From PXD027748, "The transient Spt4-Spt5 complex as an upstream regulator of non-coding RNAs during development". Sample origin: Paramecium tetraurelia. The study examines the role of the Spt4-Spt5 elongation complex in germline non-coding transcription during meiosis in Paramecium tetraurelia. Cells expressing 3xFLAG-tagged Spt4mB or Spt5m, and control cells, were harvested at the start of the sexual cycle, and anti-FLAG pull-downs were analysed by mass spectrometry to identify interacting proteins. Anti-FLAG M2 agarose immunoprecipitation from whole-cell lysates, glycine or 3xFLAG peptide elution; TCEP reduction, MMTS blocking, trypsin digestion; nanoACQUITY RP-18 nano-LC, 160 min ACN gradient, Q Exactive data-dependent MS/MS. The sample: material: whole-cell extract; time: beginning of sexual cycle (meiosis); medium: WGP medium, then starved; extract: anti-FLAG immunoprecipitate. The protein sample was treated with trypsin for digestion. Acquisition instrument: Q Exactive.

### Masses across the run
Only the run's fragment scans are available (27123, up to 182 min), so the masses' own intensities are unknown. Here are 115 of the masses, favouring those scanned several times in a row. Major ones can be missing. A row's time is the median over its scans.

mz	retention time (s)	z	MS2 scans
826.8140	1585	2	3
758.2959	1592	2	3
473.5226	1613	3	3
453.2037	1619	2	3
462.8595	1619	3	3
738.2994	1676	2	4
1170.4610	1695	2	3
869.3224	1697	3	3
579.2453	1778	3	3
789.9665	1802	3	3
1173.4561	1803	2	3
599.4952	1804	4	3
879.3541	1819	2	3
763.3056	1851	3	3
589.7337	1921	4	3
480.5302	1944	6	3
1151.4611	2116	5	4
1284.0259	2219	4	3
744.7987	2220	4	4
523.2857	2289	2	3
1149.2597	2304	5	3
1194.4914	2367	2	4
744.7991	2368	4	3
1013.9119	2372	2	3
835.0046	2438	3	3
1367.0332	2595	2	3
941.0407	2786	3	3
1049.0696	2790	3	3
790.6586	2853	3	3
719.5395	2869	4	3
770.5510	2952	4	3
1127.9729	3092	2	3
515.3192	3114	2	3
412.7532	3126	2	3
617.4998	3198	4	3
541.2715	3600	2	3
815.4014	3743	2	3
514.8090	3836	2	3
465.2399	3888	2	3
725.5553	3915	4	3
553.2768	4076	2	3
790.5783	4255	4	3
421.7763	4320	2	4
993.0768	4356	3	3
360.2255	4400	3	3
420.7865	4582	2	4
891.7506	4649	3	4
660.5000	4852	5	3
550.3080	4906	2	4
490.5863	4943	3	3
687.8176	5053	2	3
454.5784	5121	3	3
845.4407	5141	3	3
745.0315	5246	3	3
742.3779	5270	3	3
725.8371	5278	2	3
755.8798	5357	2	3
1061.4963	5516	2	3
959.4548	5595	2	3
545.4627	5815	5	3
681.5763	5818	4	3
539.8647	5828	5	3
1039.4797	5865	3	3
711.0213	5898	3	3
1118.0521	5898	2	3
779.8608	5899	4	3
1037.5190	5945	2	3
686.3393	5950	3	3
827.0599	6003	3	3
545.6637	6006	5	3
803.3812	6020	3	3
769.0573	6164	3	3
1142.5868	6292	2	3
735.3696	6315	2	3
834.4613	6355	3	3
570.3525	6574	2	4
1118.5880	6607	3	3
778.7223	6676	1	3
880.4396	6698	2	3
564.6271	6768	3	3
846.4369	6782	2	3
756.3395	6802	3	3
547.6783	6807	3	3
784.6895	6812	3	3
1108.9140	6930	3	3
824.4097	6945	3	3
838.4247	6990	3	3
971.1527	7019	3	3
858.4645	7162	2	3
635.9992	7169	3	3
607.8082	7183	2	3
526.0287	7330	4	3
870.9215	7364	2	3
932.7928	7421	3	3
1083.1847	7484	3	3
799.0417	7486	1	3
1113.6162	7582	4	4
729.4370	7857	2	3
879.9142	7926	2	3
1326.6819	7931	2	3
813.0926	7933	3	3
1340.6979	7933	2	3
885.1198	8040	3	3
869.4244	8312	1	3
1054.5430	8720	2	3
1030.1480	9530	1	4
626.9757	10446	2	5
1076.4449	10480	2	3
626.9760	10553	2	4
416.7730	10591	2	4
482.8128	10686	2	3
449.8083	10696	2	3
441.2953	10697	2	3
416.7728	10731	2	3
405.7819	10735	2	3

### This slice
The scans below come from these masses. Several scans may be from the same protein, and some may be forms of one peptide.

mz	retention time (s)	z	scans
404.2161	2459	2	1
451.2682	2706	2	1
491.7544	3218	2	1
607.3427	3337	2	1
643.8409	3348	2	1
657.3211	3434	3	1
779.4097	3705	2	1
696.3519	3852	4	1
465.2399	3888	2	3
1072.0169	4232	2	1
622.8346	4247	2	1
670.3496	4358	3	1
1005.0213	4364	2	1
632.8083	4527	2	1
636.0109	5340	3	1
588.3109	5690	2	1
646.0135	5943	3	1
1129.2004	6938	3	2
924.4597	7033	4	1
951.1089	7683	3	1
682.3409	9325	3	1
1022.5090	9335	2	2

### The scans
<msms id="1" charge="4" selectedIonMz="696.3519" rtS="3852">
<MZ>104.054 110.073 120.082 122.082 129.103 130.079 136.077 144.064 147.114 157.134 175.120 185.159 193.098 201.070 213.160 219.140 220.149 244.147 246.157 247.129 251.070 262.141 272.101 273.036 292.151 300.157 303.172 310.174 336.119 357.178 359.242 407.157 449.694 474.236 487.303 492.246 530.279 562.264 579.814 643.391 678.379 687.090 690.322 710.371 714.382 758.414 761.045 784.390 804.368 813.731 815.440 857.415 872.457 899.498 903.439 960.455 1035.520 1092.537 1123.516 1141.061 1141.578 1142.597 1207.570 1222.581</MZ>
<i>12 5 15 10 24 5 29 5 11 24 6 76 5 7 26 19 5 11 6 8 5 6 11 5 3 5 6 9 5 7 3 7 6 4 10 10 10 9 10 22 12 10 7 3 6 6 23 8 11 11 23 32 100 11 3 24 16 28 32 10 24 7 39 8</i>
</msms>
Interpreted peaks:
147.11,y1+ +K
310.17,y2+ +Y
690.32,y5+ +HEN
804.37,y6+ +N
903.44,y7+ +V
960.46,y8+ +G
1123.52,y9+ +Y
562.26,y9++
1222.58,y10+ +V
784.39,y13++ +PTF
1092.54,y19++
1141.06,y20++ +P
761.05,y20+++
813.73,y22+++ +SA
857.42,y23+++ +M
213.16,b2+ +VI
129.10,y1-H2O+
300.16,TPT internal
357.18,GTPT internal
407.16,ENY internal
104.05,imm. M
110.07,imm. H
120.08,imm. F
136.08,imm. Y
Potential peptides:
* VIMSAPSKDKGTPTFVYGVNHENYK (near certain, 99%)

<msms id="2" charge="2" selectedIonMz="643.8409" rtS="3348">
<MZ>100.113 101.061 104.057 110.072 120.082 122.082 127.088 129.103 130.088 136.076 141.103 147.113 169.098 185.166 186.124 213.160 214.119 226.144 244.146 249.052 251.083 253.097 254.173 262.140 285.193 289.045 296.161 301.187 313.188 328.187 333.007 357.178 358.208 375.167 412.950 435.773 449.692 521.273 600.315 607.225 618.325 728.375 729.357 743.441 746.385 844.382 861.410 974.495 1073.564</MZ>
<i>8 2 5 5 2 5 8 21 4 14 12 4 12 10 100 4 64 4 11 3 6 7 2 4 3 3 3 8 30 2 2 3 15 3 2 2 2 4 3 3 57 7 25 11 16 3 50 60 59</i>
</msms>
Interpreted peaks:
147.11,y1+ +K
301.19,y3+ +GP
358.21,y4+ +G
521.27,y5+ +Y
618.33,y6+ +P
746.39,y7+ +Q
861.41,y8+ +D
974.50,y9+ +I
1073.56,y10+ +V
214.12,b2+ +NV
313.19,b3+ +V
129.10,y1-H2O+
130.09,y1-NH3+
729.36,y7-NH3+
844.38,y8-NH3+
296.16,b3-NH3+
186.12,a2+
285.19,a3+
185.17,VI-CO internal
213.16,VI internal
328.19,VID internal
357.18,IDQ internal
375.17,PYGG internal
136.08,imm. Y
Potential peptides:
* NVVIDQPYGGPK (near certain, 99%)

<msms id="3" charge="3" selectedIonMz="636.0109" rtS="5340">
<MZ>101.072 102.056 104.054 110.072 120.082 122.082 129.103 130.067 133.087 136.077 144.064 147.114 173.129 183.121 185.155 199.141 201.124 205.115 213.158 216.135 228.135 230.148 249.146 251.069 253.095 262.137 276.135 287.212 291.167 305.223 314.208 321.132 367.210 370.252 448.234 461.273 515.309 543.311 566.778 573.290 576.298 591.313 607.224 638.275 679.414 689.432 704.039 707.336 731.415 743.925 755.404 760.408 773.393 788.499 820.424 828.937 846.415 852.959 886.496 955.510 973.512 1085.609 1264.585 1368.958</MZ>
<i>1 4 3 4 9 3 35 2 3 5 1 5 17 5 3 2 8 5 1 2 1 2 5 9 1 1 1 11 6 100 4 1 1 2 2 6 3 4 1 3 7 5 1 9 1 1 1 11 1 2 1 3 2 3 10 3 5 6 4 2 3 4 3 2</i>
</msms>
Interpreted peaks:
147.11,y1+ +K
291.17,y3+ +GS
461.27,y5+ +GI
576.30,y6+ +D
707.34,y7+ +M
820.42,y8+ +I
201.12,b2+ +SI
314.21,b3+ +I
973.51,b9+
129.10,y1-H2O+
216.14,y2-H2O+
566.78,y11-NH3++
955.51,b9-H2O+
173.13,a2+
228.14,GIG internal
104.05,imm. M
Potential peptides:
* SIIVTKDDTIIMDGIGSK (near certain, 99%)

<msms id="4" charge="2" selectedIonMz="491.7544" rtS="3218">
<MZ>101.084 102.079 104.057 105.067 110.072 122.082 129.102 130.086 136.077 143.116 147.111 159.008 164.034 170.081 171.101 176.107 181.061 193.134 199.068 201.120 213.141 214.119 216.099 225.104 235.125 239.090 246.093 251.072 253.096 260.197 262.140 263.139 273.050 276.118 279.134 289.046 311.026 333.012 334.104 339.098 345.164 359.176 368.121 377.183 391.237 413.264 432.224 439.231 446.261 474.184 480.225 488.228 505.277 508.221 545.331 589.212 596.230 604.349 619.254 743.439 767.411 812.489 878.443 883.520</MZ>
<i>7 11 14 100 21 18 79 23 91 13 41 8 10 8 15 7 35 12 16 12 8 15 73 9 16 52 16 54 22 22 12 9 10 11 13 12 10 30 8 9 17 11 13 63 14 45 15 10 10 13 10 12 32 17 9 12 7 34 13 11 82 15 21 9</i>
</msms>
Interpreted peaks:
147.11,y1+ +K
260.20,y2+ +I
391.24,y3+ +M
505.28,y4+ +N
604.35,y5+ +V
767.41,y6+ +Y
216.10,b2+ +SQ
129.10,y1-H2O+
130.09,y1-NH3+
878.44,y7-NH3+
199.07,b2-NH3+
359.18,NMI internal
377.18,YVN internal
508.22,YVNM internal
136.08,imm. Y
Potential peptides:
* SQYVNMIK (near certain, 99%)
Apparently also in the isolation window: VAGPLVVAEK, 2+, precursor 491.80. Ions: y4+ 446.26, y5+ 545.33, y8+ 812.49, y9+ 883.52

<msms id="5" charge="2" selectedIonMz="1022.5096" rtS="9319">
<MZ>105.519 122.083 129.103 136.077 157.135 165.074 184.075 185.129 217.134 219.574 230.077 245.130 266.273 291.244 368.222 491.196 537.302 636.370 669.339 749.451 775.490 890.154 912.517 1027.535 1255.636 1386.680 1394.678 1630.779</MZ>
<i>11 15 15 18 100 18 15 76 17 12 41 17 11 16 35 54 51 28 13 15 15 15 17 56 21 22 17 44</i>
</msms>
Interpreted peaks:
537.30,y4+
636.37,y5+ +V
749.45,y6+ +L
912.52,y7+ +Y
1027.54,y8+ +D
1255.64,y10+ +DL
1386.68,y11+ +M
185.13,b2+ +AI
129.10,y1-H2O+
157.14,a2+
217.13,PF-CO internal
230.08,ND internal
245.13,PF internal
491.20,DPFM internal
136.08,imm. Y
Potential peptides:
* AINDPFMDLDYLVYNLK (near certain, 99%)

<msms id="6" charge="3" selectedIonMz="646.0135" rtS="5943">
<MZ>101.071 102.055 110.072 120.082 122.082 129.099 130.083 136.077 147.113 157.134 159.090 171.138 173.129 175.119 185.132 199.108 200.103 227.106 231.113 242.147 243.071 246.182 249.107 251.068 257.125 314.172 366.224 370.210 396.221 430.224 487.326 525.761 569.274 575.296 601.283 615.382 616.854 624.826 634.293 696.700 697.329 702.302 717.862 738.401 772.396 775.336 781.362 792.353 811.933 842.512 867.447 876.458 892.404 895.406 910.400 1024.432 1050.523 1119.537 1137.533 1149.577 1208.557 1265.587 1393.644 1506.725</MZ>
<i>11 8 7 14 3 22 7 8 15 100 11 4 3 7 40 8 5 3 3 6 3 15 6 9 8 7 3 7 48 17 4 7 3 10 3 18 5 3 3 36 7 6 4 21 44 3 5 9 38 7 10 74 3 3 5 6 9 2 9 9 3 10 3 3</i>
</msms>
Interpreted peaks:
147.11,y1+ +K
246.18,y2+ +V
487.33,y4+ +QL
615.38,y6+ +GA
842.51,y8+ +NI
738.40,y13++
811.93,y14++ +F
876.46,y15++ +E
185.13,b2+ +AI
314.17,b3+ +E
1208.56,b10+
867.45,y15-H2O++
157.13,a2+
200.10,AQ internal
257.13,GAQ internal
370.21,IGAQ internal
101.07,imm. Q
102.06,imm. E
120.08,imm. F
Potential peptides:
* AIEFSNRFENIGAQLVK (near certain, 99%)

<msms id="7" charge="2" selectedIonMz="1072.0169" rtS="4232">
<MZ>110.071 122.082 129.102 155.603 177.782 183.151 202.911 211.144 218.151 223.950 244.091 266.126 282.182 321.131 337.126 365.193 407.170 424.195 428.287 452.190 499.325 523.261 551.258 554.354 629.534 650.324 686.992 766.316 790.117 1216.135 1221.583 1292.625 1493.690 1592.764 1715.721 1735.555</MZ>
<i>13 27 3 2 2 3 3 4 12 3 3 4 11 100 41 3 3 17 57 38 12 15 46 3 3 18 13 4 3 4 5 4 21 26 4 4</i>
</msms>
Interpreted peaks:
218.15,y2+ +AK
428.29,y4+ +PL
499.33,y5+ +A
1221.58,y12+
1292.63,y13+ +A
1493.69,y15+ +SN
1592.76,y16+ +V
452.19,b4+
551.26,b5+ +V
650.32,b6+ +V
766.32,b15++
1715.72,b17+ +LA
129.10,y1-H2O+
424.20,a4+
523.26,a5+
183.15,PL-CO internal
211.14,PL internal
244.09,DQ internal
266.13,QH internal
282.18,LAP internal
365.19,QHV internal
110.07,imm. H
Potential peptides:
* ADQHVVSNASCTTNCLAPLAK (very likely, 90%)

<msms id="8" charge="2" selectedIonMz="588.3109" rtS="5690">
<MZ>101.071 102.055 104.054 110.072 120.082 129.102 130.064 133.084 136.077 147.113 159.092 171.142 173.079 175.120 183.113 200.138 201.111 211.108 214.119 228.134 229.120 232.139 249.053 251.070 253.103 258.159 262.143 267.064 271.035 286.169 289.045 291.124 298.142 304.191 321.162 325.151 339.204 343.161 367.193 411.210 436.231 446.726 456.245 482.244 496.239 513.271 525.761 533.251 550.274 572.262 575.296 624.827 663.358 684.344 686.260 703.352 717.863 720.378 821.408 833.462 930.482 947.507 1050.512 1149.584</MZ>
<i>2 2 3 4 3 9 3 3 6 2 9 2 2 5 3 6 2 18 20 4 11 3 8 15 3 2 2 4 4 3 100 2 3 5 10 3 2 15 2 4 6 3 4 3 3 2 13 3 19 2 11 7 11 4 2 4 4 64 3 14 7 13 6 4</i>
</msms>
Interpreted peaks:
175.12,y1+ +R
232.14,y2+ +G
436.23,y4+ +GF
550.27,y5+ +N
663.36,y6+ +I
720.38,y7+ +G
833.46,y8+ +L
947.51,y9+ +N
229.12,b2+ +(+42.01)-SV
343.16,b3+ +N
456.25,b4+ +L
513.27,b5+ +G
533.25,y5-NH3+
703.35,y7-NH3+
930.48,y9-NH3+
211.11,b2-H2O+
325.15,b3-H2O+
496.24,b5-NH3+
102.06,a1+
200.14,NL-CO internal
214.12,VN internal
228.13,NL internal
120.08,imm. F
Potential peptides:
* (+42.01)-SVNLGINGFGR (near certain, 99%)

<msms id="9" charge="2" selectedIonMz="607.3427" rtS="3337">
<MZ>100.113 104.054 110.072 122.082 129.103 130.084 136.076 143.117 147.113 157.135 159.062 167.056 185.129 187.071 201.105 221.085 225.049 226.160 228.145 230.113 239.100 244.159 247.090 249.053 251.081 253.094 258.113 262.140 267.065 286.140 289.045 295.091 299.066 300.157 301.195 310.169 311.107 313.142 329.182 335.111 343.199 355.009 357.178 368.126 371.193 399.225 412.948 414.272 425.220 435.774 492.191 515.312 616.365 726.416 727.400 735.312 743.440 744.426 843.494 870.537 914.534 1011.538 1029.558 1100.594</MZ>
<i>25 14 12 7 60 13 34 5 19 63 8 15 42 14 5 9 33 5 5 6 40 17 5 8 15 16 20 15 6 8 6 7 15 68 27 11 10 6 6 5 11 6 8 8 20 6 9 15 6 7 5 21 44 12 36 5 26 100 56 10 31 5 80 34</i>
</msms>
Interpreted peaks:
147.11,y1+ +K
414.27,y4+ +LGP
616.37,y6+ +TT
744.43,y7+ +Q
843.49,y8+ +V
914.53,y9+ +A
1029.56,y10+ +D
1100.59,y11+ +A
185.13,b2+ +LA
300.16,b3+ +D
371.19,b4+ +A
129.10,y1-H2O+
130.08,y1-NH3+
726.42,y7-H2O+
727.40,y7-NH3+
1011.54,y10-H2O+
157.14,a2+
343.20,a4+
187.07,AD internal
230.11,QT internal
286.14,DAV internal
329.18,VQT internal
357.18,ADAV internal
Potential peptides:
* LADAVQTTLGPK (near certain, 99%)

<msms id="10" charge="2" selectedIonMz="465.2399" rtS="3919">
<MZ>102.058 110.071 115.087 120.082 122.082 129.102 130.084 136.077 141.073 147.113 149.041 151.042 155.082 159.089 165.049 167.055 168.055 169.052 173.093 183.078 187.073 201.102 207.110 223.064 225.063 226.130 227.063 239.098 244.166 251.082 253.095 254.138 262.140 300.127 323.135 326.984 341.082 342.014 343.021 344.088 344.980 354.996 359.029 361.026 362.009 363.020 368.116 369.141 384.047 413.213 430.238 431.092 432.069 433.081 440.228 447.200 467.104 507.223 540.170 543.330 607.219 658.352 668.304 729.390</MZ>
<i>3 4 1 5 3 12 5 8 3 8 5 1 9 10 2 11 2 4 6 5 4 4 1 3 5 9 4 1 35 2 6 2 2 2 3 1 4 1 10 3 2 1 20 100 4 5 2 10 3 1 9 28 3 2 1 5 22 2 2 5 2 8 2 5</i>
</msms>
Interpreted peaks:
147.11,y1+ +K
244.17,y2+ +P
430.24,y3+ +W
543.33,y4+ +L
658.35,y5+ +D
729.39,y6+ +A
129.10,y1-H2O+
130.08,y1-NH3+
413.21,y3-NH3+
183.08,b2-H2O+
369.14,b4-H2O+
668.30,b6-H2O+
173.09,a2+
Potential peptides:
* EAADLWPK (near certain, 99%)

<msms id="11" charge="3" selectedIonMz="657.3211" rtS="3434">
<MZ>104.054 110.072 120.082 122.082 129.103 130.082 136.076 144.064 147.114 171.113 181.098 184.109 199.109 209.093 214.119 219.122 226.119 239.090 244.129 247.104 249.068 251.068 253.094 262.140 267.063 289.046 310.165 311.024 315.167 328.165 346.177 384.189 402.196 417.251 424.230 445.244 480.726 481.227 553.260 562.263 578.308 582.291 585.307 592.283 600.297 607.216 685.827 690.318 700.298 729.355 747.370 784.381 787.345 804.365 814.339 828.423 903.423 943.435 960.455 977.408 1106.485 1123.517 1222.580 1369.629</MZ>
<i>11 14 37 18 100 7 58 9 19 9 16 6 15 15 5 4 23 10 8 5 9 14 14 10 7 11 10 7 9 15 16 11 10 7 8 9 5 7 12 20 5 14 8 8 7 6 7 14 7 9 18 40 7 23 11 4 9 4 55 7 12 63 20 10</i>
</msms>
Interpreted peaks:
147.11,y1+ +K
553.26,y4+ +ENY
690.32,y5+ +H
804.37,y6+ +N
903.42,y7+ +V
960.46,y8+ +G
480.73,y8++
1123.52,y9+ +Y
562.26,y9++
1222.58,y10+ +V
1369.63,y11+ +F
784.38,y13++ +PT
244.13,b2+ +DK
402.20,b4+ +GT
600.30,b6+ +PT
747.37,b7+ +F
129.10,y1-H2O+
787.35,y6-NH3+
943.44,y8-NH3+
1106.49,y9-NH3+
226.12,b2-H2O+
384.19,b4-H2O+
582.29,b6-H2O+
729.36,b7-H2O+
828.42,b8-H2O+
171.11,TP-CO internal
181.10,TP-H2O internal
199.11,TP internal
214.12,VN internal
328.17,PTF-H2O internal
346.18,PTF internal
445.24,PTFV internal
110.07,imm. H
120.08,imm. F
136.08,imm. Y
481.23,y8++ isotope
Potential peptides:
* DKGTPTFVYGVNHENYK with an M+1 precursor (near certain, 99%)

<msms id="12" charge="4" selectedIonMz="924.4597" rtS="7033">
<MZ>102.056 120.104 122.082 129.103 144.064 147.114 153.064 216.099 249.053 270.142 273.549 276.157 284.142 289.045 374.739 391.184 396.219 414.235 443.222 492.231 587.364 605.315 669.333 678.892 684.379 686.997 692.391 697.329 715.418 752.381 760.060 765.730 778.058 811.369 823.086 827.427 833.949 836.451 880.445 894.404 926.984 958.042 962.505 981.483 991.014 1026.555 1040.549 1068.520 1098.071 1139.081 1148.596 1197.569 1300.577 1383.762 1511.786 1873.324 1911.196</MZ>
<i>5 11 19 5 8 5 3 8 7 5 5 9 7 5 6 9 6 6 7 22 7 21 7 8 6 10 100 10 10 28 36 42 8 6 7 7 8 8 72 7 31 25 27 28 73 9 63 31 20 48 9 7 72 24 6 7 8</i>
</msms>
Interpreted peaks:
147.11,y1+ +K
276.16,y2+ +E
391.18,y3+ +D
492.23,y4+ +T
605.32,y5+ +L
752.38,y6+ +F
880.45,y8+ +GA
981.48,y9+ +T
1068.52,y10+ +S
1197.57,y11+ +E
1300.58,y12+ +C
587.36,b5+
715.42,b6+ +Q
1383.76,b12+
692.39,b12++
833.95,b14++ +PW
926.98,b16++ +GE
962.51,b17++ +A
991.01,b18++ +G
1040.55,b19++ +V
1098.07,b20++ +N(+0.98)
1148.60,b21++ +T
129.10,y1-H2O+
216.10,SQ internal
443.22,AQKD internal
102.06,imm. E
Potential peptides:
* IRVFAQKDPSQIPWGEAGVN(+0.98)TVCESTGAFLTDEK (likely, 65%)
* IRVFAQKDPSQIPWGEAGVNTVCESTGAFLTDEK with an M+1 precursor (long shot, 25%)
Deamidation and a 13C precursor both add about 1 Da.

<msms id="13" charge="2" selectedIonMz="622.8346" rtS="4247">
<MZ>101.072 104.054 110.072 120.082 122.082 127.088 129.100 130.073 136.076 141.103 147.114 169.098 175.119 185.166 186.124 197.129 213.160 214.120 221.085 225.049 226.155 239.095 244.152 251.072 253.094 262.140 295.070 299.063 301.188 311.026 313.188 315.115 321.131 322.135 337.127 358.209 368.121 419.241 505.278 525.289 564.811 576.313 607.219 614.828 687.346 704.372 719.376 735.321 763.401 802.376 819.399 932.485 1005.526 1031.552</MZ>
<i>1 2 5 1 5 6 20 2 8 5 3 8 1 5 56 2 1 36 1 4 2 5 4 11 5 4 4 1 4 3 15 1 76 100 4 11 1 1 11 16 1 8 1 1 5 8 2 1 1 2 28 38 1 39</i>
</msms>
Interpreted peaks:
147.11,y1+ +K
301.19,y3+ +GP
358.21,y4+ +G
505.28,y5+ +F
576.31,y6+ +A
704.37,y7+ +Q
819.40,y8+ +D
932.49,y9+ +I
1031.55,y10+ +V
214.12,b2+ +NV
313.19,b3+ +V
226.16,y2-H2O+
687.35,y7-NH3+
802.38,y8-NH3+
186.12,a2+
185.17,VI-CO internal
213.16,VI internal
101.07,imm. Q
120.08,imm. F
Potential peptides:
* NVVIDQAFGGPK (near certain, 99%)

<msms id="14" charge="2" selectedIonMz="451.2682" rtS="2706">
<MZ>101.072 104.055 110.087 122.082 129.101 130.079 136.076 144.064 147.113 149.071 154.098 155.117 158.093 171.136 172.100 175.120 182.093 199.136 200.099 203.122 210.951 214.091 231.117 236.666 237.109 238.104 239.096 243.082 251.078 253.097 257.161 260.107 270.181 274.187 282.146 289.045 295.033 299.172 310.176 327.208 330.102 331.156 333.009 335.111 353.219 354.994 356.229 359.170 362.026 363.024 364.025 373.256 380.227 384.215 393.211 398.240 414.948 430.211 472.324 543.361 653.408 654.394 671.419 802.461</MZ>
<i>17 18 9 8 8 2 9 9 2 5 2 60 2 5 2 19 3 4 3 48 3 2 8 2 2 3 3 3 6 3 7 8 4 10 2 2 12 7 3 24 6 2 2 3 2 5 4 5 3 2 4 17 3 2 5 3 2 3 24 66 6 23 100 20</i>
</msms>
Interpreted peaks:
175.12,y1+ +R
274.19,y2+ +V
373.26,y3+ +V
472.32,y4+ +V
236.67,y4++
543.36,y5+ +A
671.42,y6+ +Q
802.46,y7+ +M
231.12,b2+ +VM
359.17,b3+ +Q
430.21,b4+ +A
158.09,y1-NH3+
257.16,y2-NH3+
356.23,y3-NH3+
654.39,y6-NH3+
203.12,a2+
260.11,MQ internal
270.18,AVV internal
299.17,QAV internal
398.24,QAVV internal
101.07,imm. Q
104.06,imm. M
Potential peptides:
* VMQAVVVR (near certain, 99%)

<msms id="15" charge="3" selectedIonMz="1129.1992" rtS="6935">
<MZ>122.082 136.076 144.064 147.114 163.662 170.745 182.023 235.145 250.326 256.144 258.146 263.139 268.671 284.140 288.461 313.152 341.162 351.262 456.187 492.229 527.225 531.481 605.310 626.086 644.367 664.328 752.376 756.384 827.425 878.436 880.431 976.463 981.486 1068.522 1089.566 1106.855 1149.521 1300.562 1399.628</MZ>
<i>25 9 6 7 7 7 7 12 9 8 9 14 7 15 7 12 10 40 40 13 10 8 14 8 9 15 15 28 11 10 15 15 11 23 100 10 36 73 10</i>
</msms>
Interpreted peaks:
147.11,y1+ +K
492.23,y4+ +TDE
605.31,y5+ +L
752.38,y6+ +F
880.43,y8+ +GA
981.49,y9+ +T
1068.52,y10+ +S
1300.56,y12+ +CE
1399.63,y13+ +V
263.14,b2+ +VY
664.33,b6+
976.46,b9+ +PSQ
1089.57,b10+ +I
258.15,y2-H2O+
235.15,a2+
256.14,PW-CO internal
284.14,PW internal
313.15,PSQ internal
341.16,PWG internal
456.19,PWGD internal
527.23,PWGDA internal
136.08,imm. Y
Potential peptides:
* VYASKDPSQIPWGDAGVNTVCESTGAFLTDEK (very likely, 90%)

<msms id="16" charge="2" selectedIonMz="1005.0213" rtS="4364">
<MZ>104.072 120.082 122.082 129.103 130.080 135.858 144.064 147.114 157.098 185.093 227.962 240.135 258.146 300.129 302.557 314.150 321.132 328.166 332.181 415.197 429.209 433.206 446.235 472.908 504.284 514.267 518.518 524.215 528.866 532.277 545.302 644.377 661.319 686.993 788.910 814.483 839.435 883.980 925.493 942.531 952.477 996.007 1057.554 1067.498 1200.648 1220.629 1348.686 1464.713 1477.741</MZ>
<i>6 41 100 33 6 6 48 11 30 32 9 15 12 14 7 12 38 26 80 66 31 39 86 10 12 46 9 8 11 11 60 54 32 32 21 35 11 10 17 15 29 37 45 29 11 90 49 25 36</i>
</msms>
Interpreted peaks:
147.11,y1+ +K
446.24,y4+ +NGQ
545.30,y5+ +V
644.38,y6+ +V
814.48,y8+ +GI
942.53,y9+ +Q
1057.55,y10+ +D
1220.63,y11+ +Y
1477.74,y13+ +EK
788.91,y14++ +V
185.09,b2+ +SP
433.21,b4+ +FT
532.28,b5+ +V
661.32,b6+ +E
952.48,b8+ +KY
1067.50,b9+ +D
1464.71,b13+
839.44,b15++ +VN
129.10,y1-H2O+
258.15,y2-NH3+
429.21,y4-NH3+
925.49,y9-NH3+
314.15,b3-H2O+
415.20,b4-H2O+
514.27,b5-H2O+
157.10,a2+
504.28,a5+
996.01,parent-H2O++
300.13,NGQ internal
120.08,imm. F
Potential peptides:
* SPFTVEKYDQGIVVNGQK (near certain, 99%)

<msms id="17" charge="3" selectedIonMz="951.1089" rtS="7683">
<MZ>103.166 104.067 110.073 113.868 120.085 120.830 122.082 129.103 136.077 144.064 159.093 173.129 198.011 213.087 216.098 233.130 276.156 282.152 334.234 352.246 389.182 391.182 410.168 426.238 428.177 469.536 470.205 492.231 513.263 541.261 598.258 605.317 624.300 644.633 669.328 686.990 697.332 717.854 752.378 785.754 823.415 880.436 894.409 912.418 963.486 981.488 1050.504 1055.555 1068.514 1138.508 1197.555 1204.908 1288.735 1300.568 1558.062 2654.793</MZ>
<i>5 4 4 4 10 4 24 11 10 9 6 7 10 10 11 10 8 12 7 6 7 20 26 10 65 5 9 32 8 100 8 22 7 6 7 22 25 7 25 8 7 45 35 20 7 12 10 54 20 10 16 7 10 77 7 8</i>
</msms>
Interpreted peaks:
276.16,y2+ +EK
391.18,y3+ +D
492.23,y4+ +T
605.32,y5+ +L
752.38,y6+ +F
823.42,y7+ +A
880.44,y8+ +G
981.49,y9+ +T
1068.51,y10+ +S
1197.56,y11+ +E
1300.57,y12+ +C
213.09,b2+ +DP
428.18,b4+ +SQ
541.26,b5+ +I
1138.51,b11+
129.10,y1-H2O+
963.49,y9-H2O+
1050.50,y10-H2O+
912.42,y18-H2O++
410.17,b4-H2O+
513.26,a5+
216.10,SQ internal
470.21,PWGE internal
598.26,PWGEAG internal
159.09,imm. W
Potential peptides:
* DPSQIPWGEAGVNTVCESTGAFLTDEK (near certain, 99%)

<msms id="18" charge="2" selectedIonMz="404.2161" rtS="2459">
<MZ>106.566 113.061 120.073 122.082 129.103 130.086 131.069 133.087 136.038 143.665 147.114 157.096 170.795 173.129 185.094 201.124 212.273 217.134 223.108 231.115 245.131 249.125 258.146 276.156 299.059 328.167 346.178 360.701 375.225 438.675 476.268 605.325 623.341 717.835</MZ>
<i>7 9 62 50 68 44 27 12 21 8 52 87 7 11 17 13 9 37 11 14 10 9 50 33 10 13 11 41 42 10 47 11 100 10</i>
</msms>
Interpreted peaks:
147.11,y1+ +K
276.16,y2+ +E
375.23,y3+ +V
476.27,y4+ +T
623.34,y5+ +F
360.70,y6++ +P
185.09,b2+ +SP
129.10,y1-H2O+
130.09,y1-NH3+
258.15,y2-H2O+
605.33,y5-H2O+
157.10,a2+
173.13,TV-CO internal
201.12,TV internal
217.13,PF-CO internal
231.12,FT-H2O internal
245.13,PF internal
249.13,FT internal
328.17,PFT-H2O internal
346.18,PFT internal
Potential peptides:
* SPFTVEK (near certain, 99%)

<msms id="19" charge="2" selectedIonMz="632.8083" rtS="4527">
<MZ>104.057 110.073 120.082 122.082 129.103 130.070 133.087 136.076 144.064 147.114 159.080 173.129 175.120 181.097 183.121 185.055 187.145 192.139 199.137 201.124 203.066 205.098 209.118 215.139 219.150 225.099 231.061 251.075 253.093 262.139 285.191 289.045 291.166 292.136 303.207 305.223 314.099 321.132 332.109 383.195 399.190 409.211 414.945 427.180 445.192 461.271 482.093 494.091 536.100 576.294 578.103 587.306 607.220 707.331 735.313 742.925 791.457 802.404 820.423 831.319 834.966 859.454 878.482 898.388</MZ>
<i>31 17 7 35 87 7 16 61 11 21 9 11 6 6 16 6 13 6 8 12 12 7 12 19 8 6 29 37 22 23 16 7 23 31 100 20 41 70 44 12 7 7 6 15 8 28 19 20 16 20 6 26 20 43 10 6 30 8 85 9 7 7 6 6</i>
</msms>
Against scan 3, the neutral mass is about 641.41 Da lighter. Shared peaks include scan 3's y1+, y3+, y5+, y6+, y7+ and y8+. Shifted by that mass: scan 3's b9+ to 332.11 (b3+ here).
Interpreted peaks:
147.11,y1+ +K
291.17,y3+ +GS
461.27,y5+ +GI
576.29,y6+ +D
707.33,y7+ +M
820.42,y8+ +I
231.06,b2+ +DD
332.11,b3+ +T
445.19,b4+ +I
129.10,y1-H2O+
802.40,y8-H2O+
314.10,b3-H2O+
427.18,b4-H2O+
203.07,a2+
Potential peptides:
* DDTIIMDGIGSK (near certain, 99%)

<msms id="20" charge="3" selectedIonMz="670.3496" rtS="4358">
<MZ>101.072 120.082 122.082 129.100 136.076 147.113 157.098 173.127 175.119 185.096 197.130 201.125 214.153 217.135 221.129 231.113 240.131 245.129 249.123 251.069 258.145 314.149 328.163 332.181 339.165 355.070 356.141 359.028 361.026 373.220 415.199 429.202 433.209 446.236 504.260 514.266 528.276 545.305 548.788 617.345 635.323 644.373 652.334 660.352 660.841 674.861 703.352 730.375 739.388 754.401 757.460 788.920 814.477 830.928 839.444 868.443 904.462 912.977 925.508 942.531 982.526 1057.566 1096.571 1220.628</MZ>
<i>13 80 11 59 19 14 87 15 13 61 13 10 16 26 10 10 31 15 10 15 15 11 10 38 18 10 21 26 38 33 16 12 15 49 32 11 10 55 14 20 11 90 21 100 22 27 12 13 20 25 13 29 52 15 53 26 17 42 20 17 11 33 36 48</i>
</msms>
Same neutral mass as scan 16, in a different charge state and at about the same time. The peaks in common include that scan's y4+, y5+, y6+, y8+, y9+, y10+, y11+ and y14++.
Interpreted peaks:
147.11,y1+ +K
446.24,y4+ +NGQ
545.31,y5+ +V
644.37,y6+ +V
757.46,y7+ +I
814.48,y8+ +G
942.53,y9+ +Q
1057.57,y10+ +D
1220.63,y11+ +Y
674.86,y12++ +K
739.39,y13++ +E
788.92,y14++ +V
912.98,y16++ +FT
185.10,b2+ +SP
433.21,b4+ +FT
258.15,y2-NH3+
528.28,y5-NH3+
925.51,y9-NH3+
730.38,y13-H2O++
904.46,y16-NH3++
314.15,b3-H2O+
415.20,b4-H2O+
514.27,b5-H2O+
157.10,a2+
173.13,TV-CO internal
201.13,TV internal
217.14,PF-CO internal
221.13,FT-CO internal
231.11,FT-H2O internal
245.13,PF internal
249.12,FT internal
101.07,imm. Q
120.08,imm. F
136.08,imm. Y
Potential peptides:
* SPFTVEKYDQGIVVNGQK (near certain, 99%)
Apparently also in the isolation window: QLNLNHIMPTR, 2+, precursor 668.86. Ions: y1+ 175.12, y3+ 373.22, y4+ 504.26, y5+ 617.35, y6+ 754.40, y7+ 868.44

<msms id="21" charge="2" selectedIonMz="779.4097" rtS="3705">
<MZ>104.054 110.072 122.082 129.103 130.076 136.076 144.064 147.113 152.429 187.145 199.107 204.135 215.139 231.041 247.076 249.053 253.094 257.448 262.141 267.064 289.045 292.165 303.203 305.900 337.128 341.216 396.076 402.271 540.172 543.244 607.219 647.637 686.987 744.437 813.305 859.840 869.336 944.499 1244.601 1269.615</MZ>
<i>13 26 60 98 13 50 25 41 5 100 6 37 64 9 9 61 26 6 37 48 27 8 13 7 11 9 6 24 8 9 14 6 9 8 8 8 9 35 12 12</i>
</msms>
Interpreted peaks:
147.11,y1+ +K
204.14,y2+ +G
303.20,y3+ +V
402.27,y4+ +V
944.50,y10+
1244.60,y13+ +DNA
215.14,b2+ +TI
129.10,y1-H2O+
187.15,a2+
Potential peptides:
* TIVDNAGEEGAVVVGK (very likely, 90%)

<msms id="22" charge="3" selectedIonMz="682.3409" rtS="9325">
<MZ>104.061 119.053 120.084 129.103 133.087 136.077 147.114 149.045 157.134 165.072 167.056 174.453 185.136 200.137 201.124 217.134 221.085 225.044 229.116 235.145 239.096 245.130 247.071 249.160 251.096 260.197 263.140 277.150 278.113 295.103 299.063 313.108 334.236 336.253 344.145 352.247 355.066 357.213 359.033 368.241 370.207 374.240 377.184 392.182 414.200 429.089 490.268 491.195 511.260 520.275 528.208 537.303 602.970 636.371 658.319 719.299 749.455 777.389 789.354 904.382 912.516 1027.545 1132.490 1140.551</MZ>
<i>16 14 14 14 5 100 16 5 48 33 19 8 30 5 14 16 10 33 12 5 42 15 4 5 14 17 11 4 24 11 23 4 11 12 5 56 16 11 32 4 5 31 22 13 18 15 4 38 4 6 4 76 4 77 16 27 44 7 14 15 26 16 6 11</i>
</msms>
Interpreted peaks:
147.11,y1+ +K
260.20,y2+ +L
374.24,y3+ +N
537.30,y4+ +Y
636.37,y5+ +V
749.46,y6+ +L
912.52,y7+ +Y
1027.55,y8+ +D
414.20,b4+
511.26,b5+ +P
658.32,b6+ +F
789.35,b7+ +M
904.38,b8+ +D
1132.49,b10+ +LD
129.10,y1-H2O+
357.21,y3-NH3+
520.28,y4-NH3+
157.13,a2+
201.12,DL-CO internal
217.13,PF-CO internal
229.12,DL internal
235.15,VY-CO internal
245.13,PF internal
263.14,VY internal
278.11,YN internal
344.15,DLD internal
377.18,VYN internal
392.18,LDY internal
490.27,LVYN internal
491.20,DPFM internal
136.08,imm. Y
Potential peptides:
* AINDPFMDLDYLVYNLK with an M+1 precursor (near certain, 99%)

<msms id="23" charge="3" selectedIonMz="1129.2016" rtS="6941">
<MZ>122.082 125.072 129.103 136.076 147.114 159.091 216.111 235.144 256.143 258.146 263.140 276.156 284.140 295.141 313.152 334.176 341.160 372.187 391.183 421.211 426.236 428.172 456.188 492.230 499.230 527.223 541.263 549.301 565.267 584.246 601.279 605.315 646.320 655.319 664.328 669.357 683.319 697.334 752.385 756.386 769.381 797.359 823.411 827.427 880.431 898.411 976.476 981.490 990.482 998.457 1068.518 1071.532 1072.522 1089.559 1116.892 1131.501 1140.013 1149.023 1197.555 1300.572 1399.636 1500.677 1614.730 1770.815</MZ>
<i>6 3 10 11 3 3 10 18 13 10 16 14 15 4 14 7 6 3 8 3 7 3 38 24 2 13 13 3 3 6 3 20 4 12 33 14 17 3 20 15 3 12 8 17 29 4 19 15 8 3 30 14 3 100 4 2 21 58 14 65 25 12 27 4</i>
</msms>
The same precursor as scan 15 and at about the same time. The peaks in common include scan 15's y4+, y5+, y6+, y8+, y9+, y10+, y12+ and y13+.
Interpreted peaks:
147.11,y1+ +K
276.16,y2+ +E
391.18,y3+ +D
492.23,y4+ +T
605.32,y5+ +L
752.39,y6+ +F
823.41,y7+ +A
880.43,y8+ +G
981.49,y9+ +T
1068.52,y10+ +S
1197.56,y11+ +E
1300.57,y12+ +C
1399.64,y13+ +V
1500.68,y14+ +T
1614.73,y15+ +N
1770.82,y17+ +GV
1149.02,y22++
263.14,b2+ +VY
334.18,b3+ +A
421.21,b4+ +S
549.30,b5+ +K
664.33,b6+ +D
976.48,b9+ +PSQ
1089.56,b10+ +I
129.10,y1-H2O+
258.15,y2-H2O+
998.46,y20-H2O++
1140.01,y22-H2O++
646.32,b6-H2O+
372.19,b7-H2O++
1071.53,b10-H2O+
1072.52,b10-NH3+
235.14,a2+
256.14,PW-CO internal
284.14,PW internal
295.14,PSQ-H2O internal
313.15,PSQ internal
341.16,PWG internal
426.24,PSQI internal
456.19,PWGD internal
527.22,PWGDA internal
584.25,PWGDAG internal
136.08,imm. Y
159.09,imm. W
Potential peptides:
* VYASKDPSQIPWGDAGVNTVCESTGAFLTDEK (near certain, 99%)

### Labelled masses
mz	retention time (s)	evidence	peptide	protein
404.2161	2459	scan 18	SPFTVEK	Glyceraldehyde-3-phosphate dehydrogenase (A0D552)
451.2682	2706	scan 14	VMQAVVVR	Chromosome undetermined scaffold_10, whole genome shotgun sequence (A0BCY8)
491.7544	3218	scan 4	SQYVNMIK	Chromosome undetermined scaffold_46, whole genome shotgun sequence (Q3SEA9)
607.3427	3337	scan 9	LADAVQTTLGPK	Chromosome undetermined scaffold_46, whole genome shotgun sequence (Q3SEA9)
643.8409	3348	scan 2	NVVIDQPYGGPK	a variant or close relative of Chromosome undetermined scaffold_46, whole genome shotgun sequence (Q3SEA9)
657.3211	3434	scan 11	DKGTPTFVYGVNHENYK with an M+1 precursor	Glyceraldehyde-3-phosphate dehydrogenase (A0D552)
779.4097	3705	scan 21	TIVDNAGEEGAVVVGK	Chromosome undetermined scaffold_46, whole genome shotgun sequence (Q3SEA9)
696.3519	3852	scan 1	VIMSAPSKDKGTPTFVYGVNHENYK	Glyceraldehyde-3-phosphate dehydrogenase (A0D552)
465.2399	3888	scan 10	EAADLWPK	Chromosome undetermined scaffold_10, whole genome shotgun sequence (A0BCY8)
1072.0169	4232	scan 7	ADQHVVSNASCTTNCLAPLAK	a variant or close relative of Glyceraldehyde-3-phosphate dehydrogenase (A0D552)
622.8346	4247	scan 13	NVVIDQAFGGPK	Chromosome undetermined scaffold_46, whole genome shotgun sequence (Q3SEA9)
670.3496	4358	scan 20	SPFTVEKYDQGIVVNGQK	Glyceraldehyde-3-phosphate dehydrogenase (A0D552)
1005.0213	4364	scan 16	SPFTVEKYDQGIVVNGQK	Glyceraldehyde-3-phosphate dehydrogenase (A0D552)
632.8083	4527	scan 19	DDTIIMDGIGSK	Chromosome undetermined scaffold_46, whole genome shotgun sequence (Q3SEA9)
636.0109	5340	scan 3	SIIVTKDDTIIMDGIGSK	Chromosome undetermined scaffold_46, whole genome shotgun sequence (Q3SEA9)
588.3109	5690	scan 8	(+42.01)-SVNLGINGFGR	a variant or close relative of Glyceraldehyde-3-phosphate dehydrogenase (A0D552)
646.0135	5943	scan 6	AIEFSNRFENIGAQLVK	Chromosome undetermined scaffold_46, whole genome shotgun sequence (Q3SEA9)
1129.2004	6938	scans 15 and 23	VYASKDPSQIPWGDAGVNTVCESTGAFLTDEK	a variant or close relative of Glyceraldehyde-3-phosphate dehydrogenase (A0D552)
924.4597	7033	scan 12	IRVFAQKDPSQIPWGEAGVN(+0.98)TVCESTGAFLTDEK (uncertain)	Glyceraldehyde-3-phosphate dehydrogenase (A0D552)
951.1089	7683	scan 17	DPSQIPWGEAGVNTVCESTGAFLTDEK	Glyceraldehyde-3-phosphate dehydrogenase (A0D552)
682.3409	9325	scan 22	AINDPFMDLDYLVYNLK with an M+1 precursor	Glyceraldehyde-3-phosphate dehydrogenase (A0D552)
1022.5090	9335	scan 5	AINDPFMDLDYLVYNLK	Glyceraldehyde-3-phosphate dehydrogenase (A0D552)

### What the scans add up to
- Scans 1, 5, 7, 8, 11, 12, 15, 16, 17, 18, 20, 22 and 23: 10 peptides of Glyceraldehyde-3-phosphate dehydrogenase (GSPATT00013616001, A0D552) or of its close relatives.
- Scans 2, 3, 4, 6, 9, 13, 19 and 21: 8 peptides of Chromosome undetermined scaffold_46, whole genome shotgun sequence (GSPATT00015732001, Q3SEA9) or of its close relatives.
- Scans 10 and 14: 2 peptides of Chromosome undetermined scaffold_10, whole genome shotgun sequence (GSPATT00002183001, A0BCY8). These scans cover residues 76-83 and 124-131 of its 140 residues.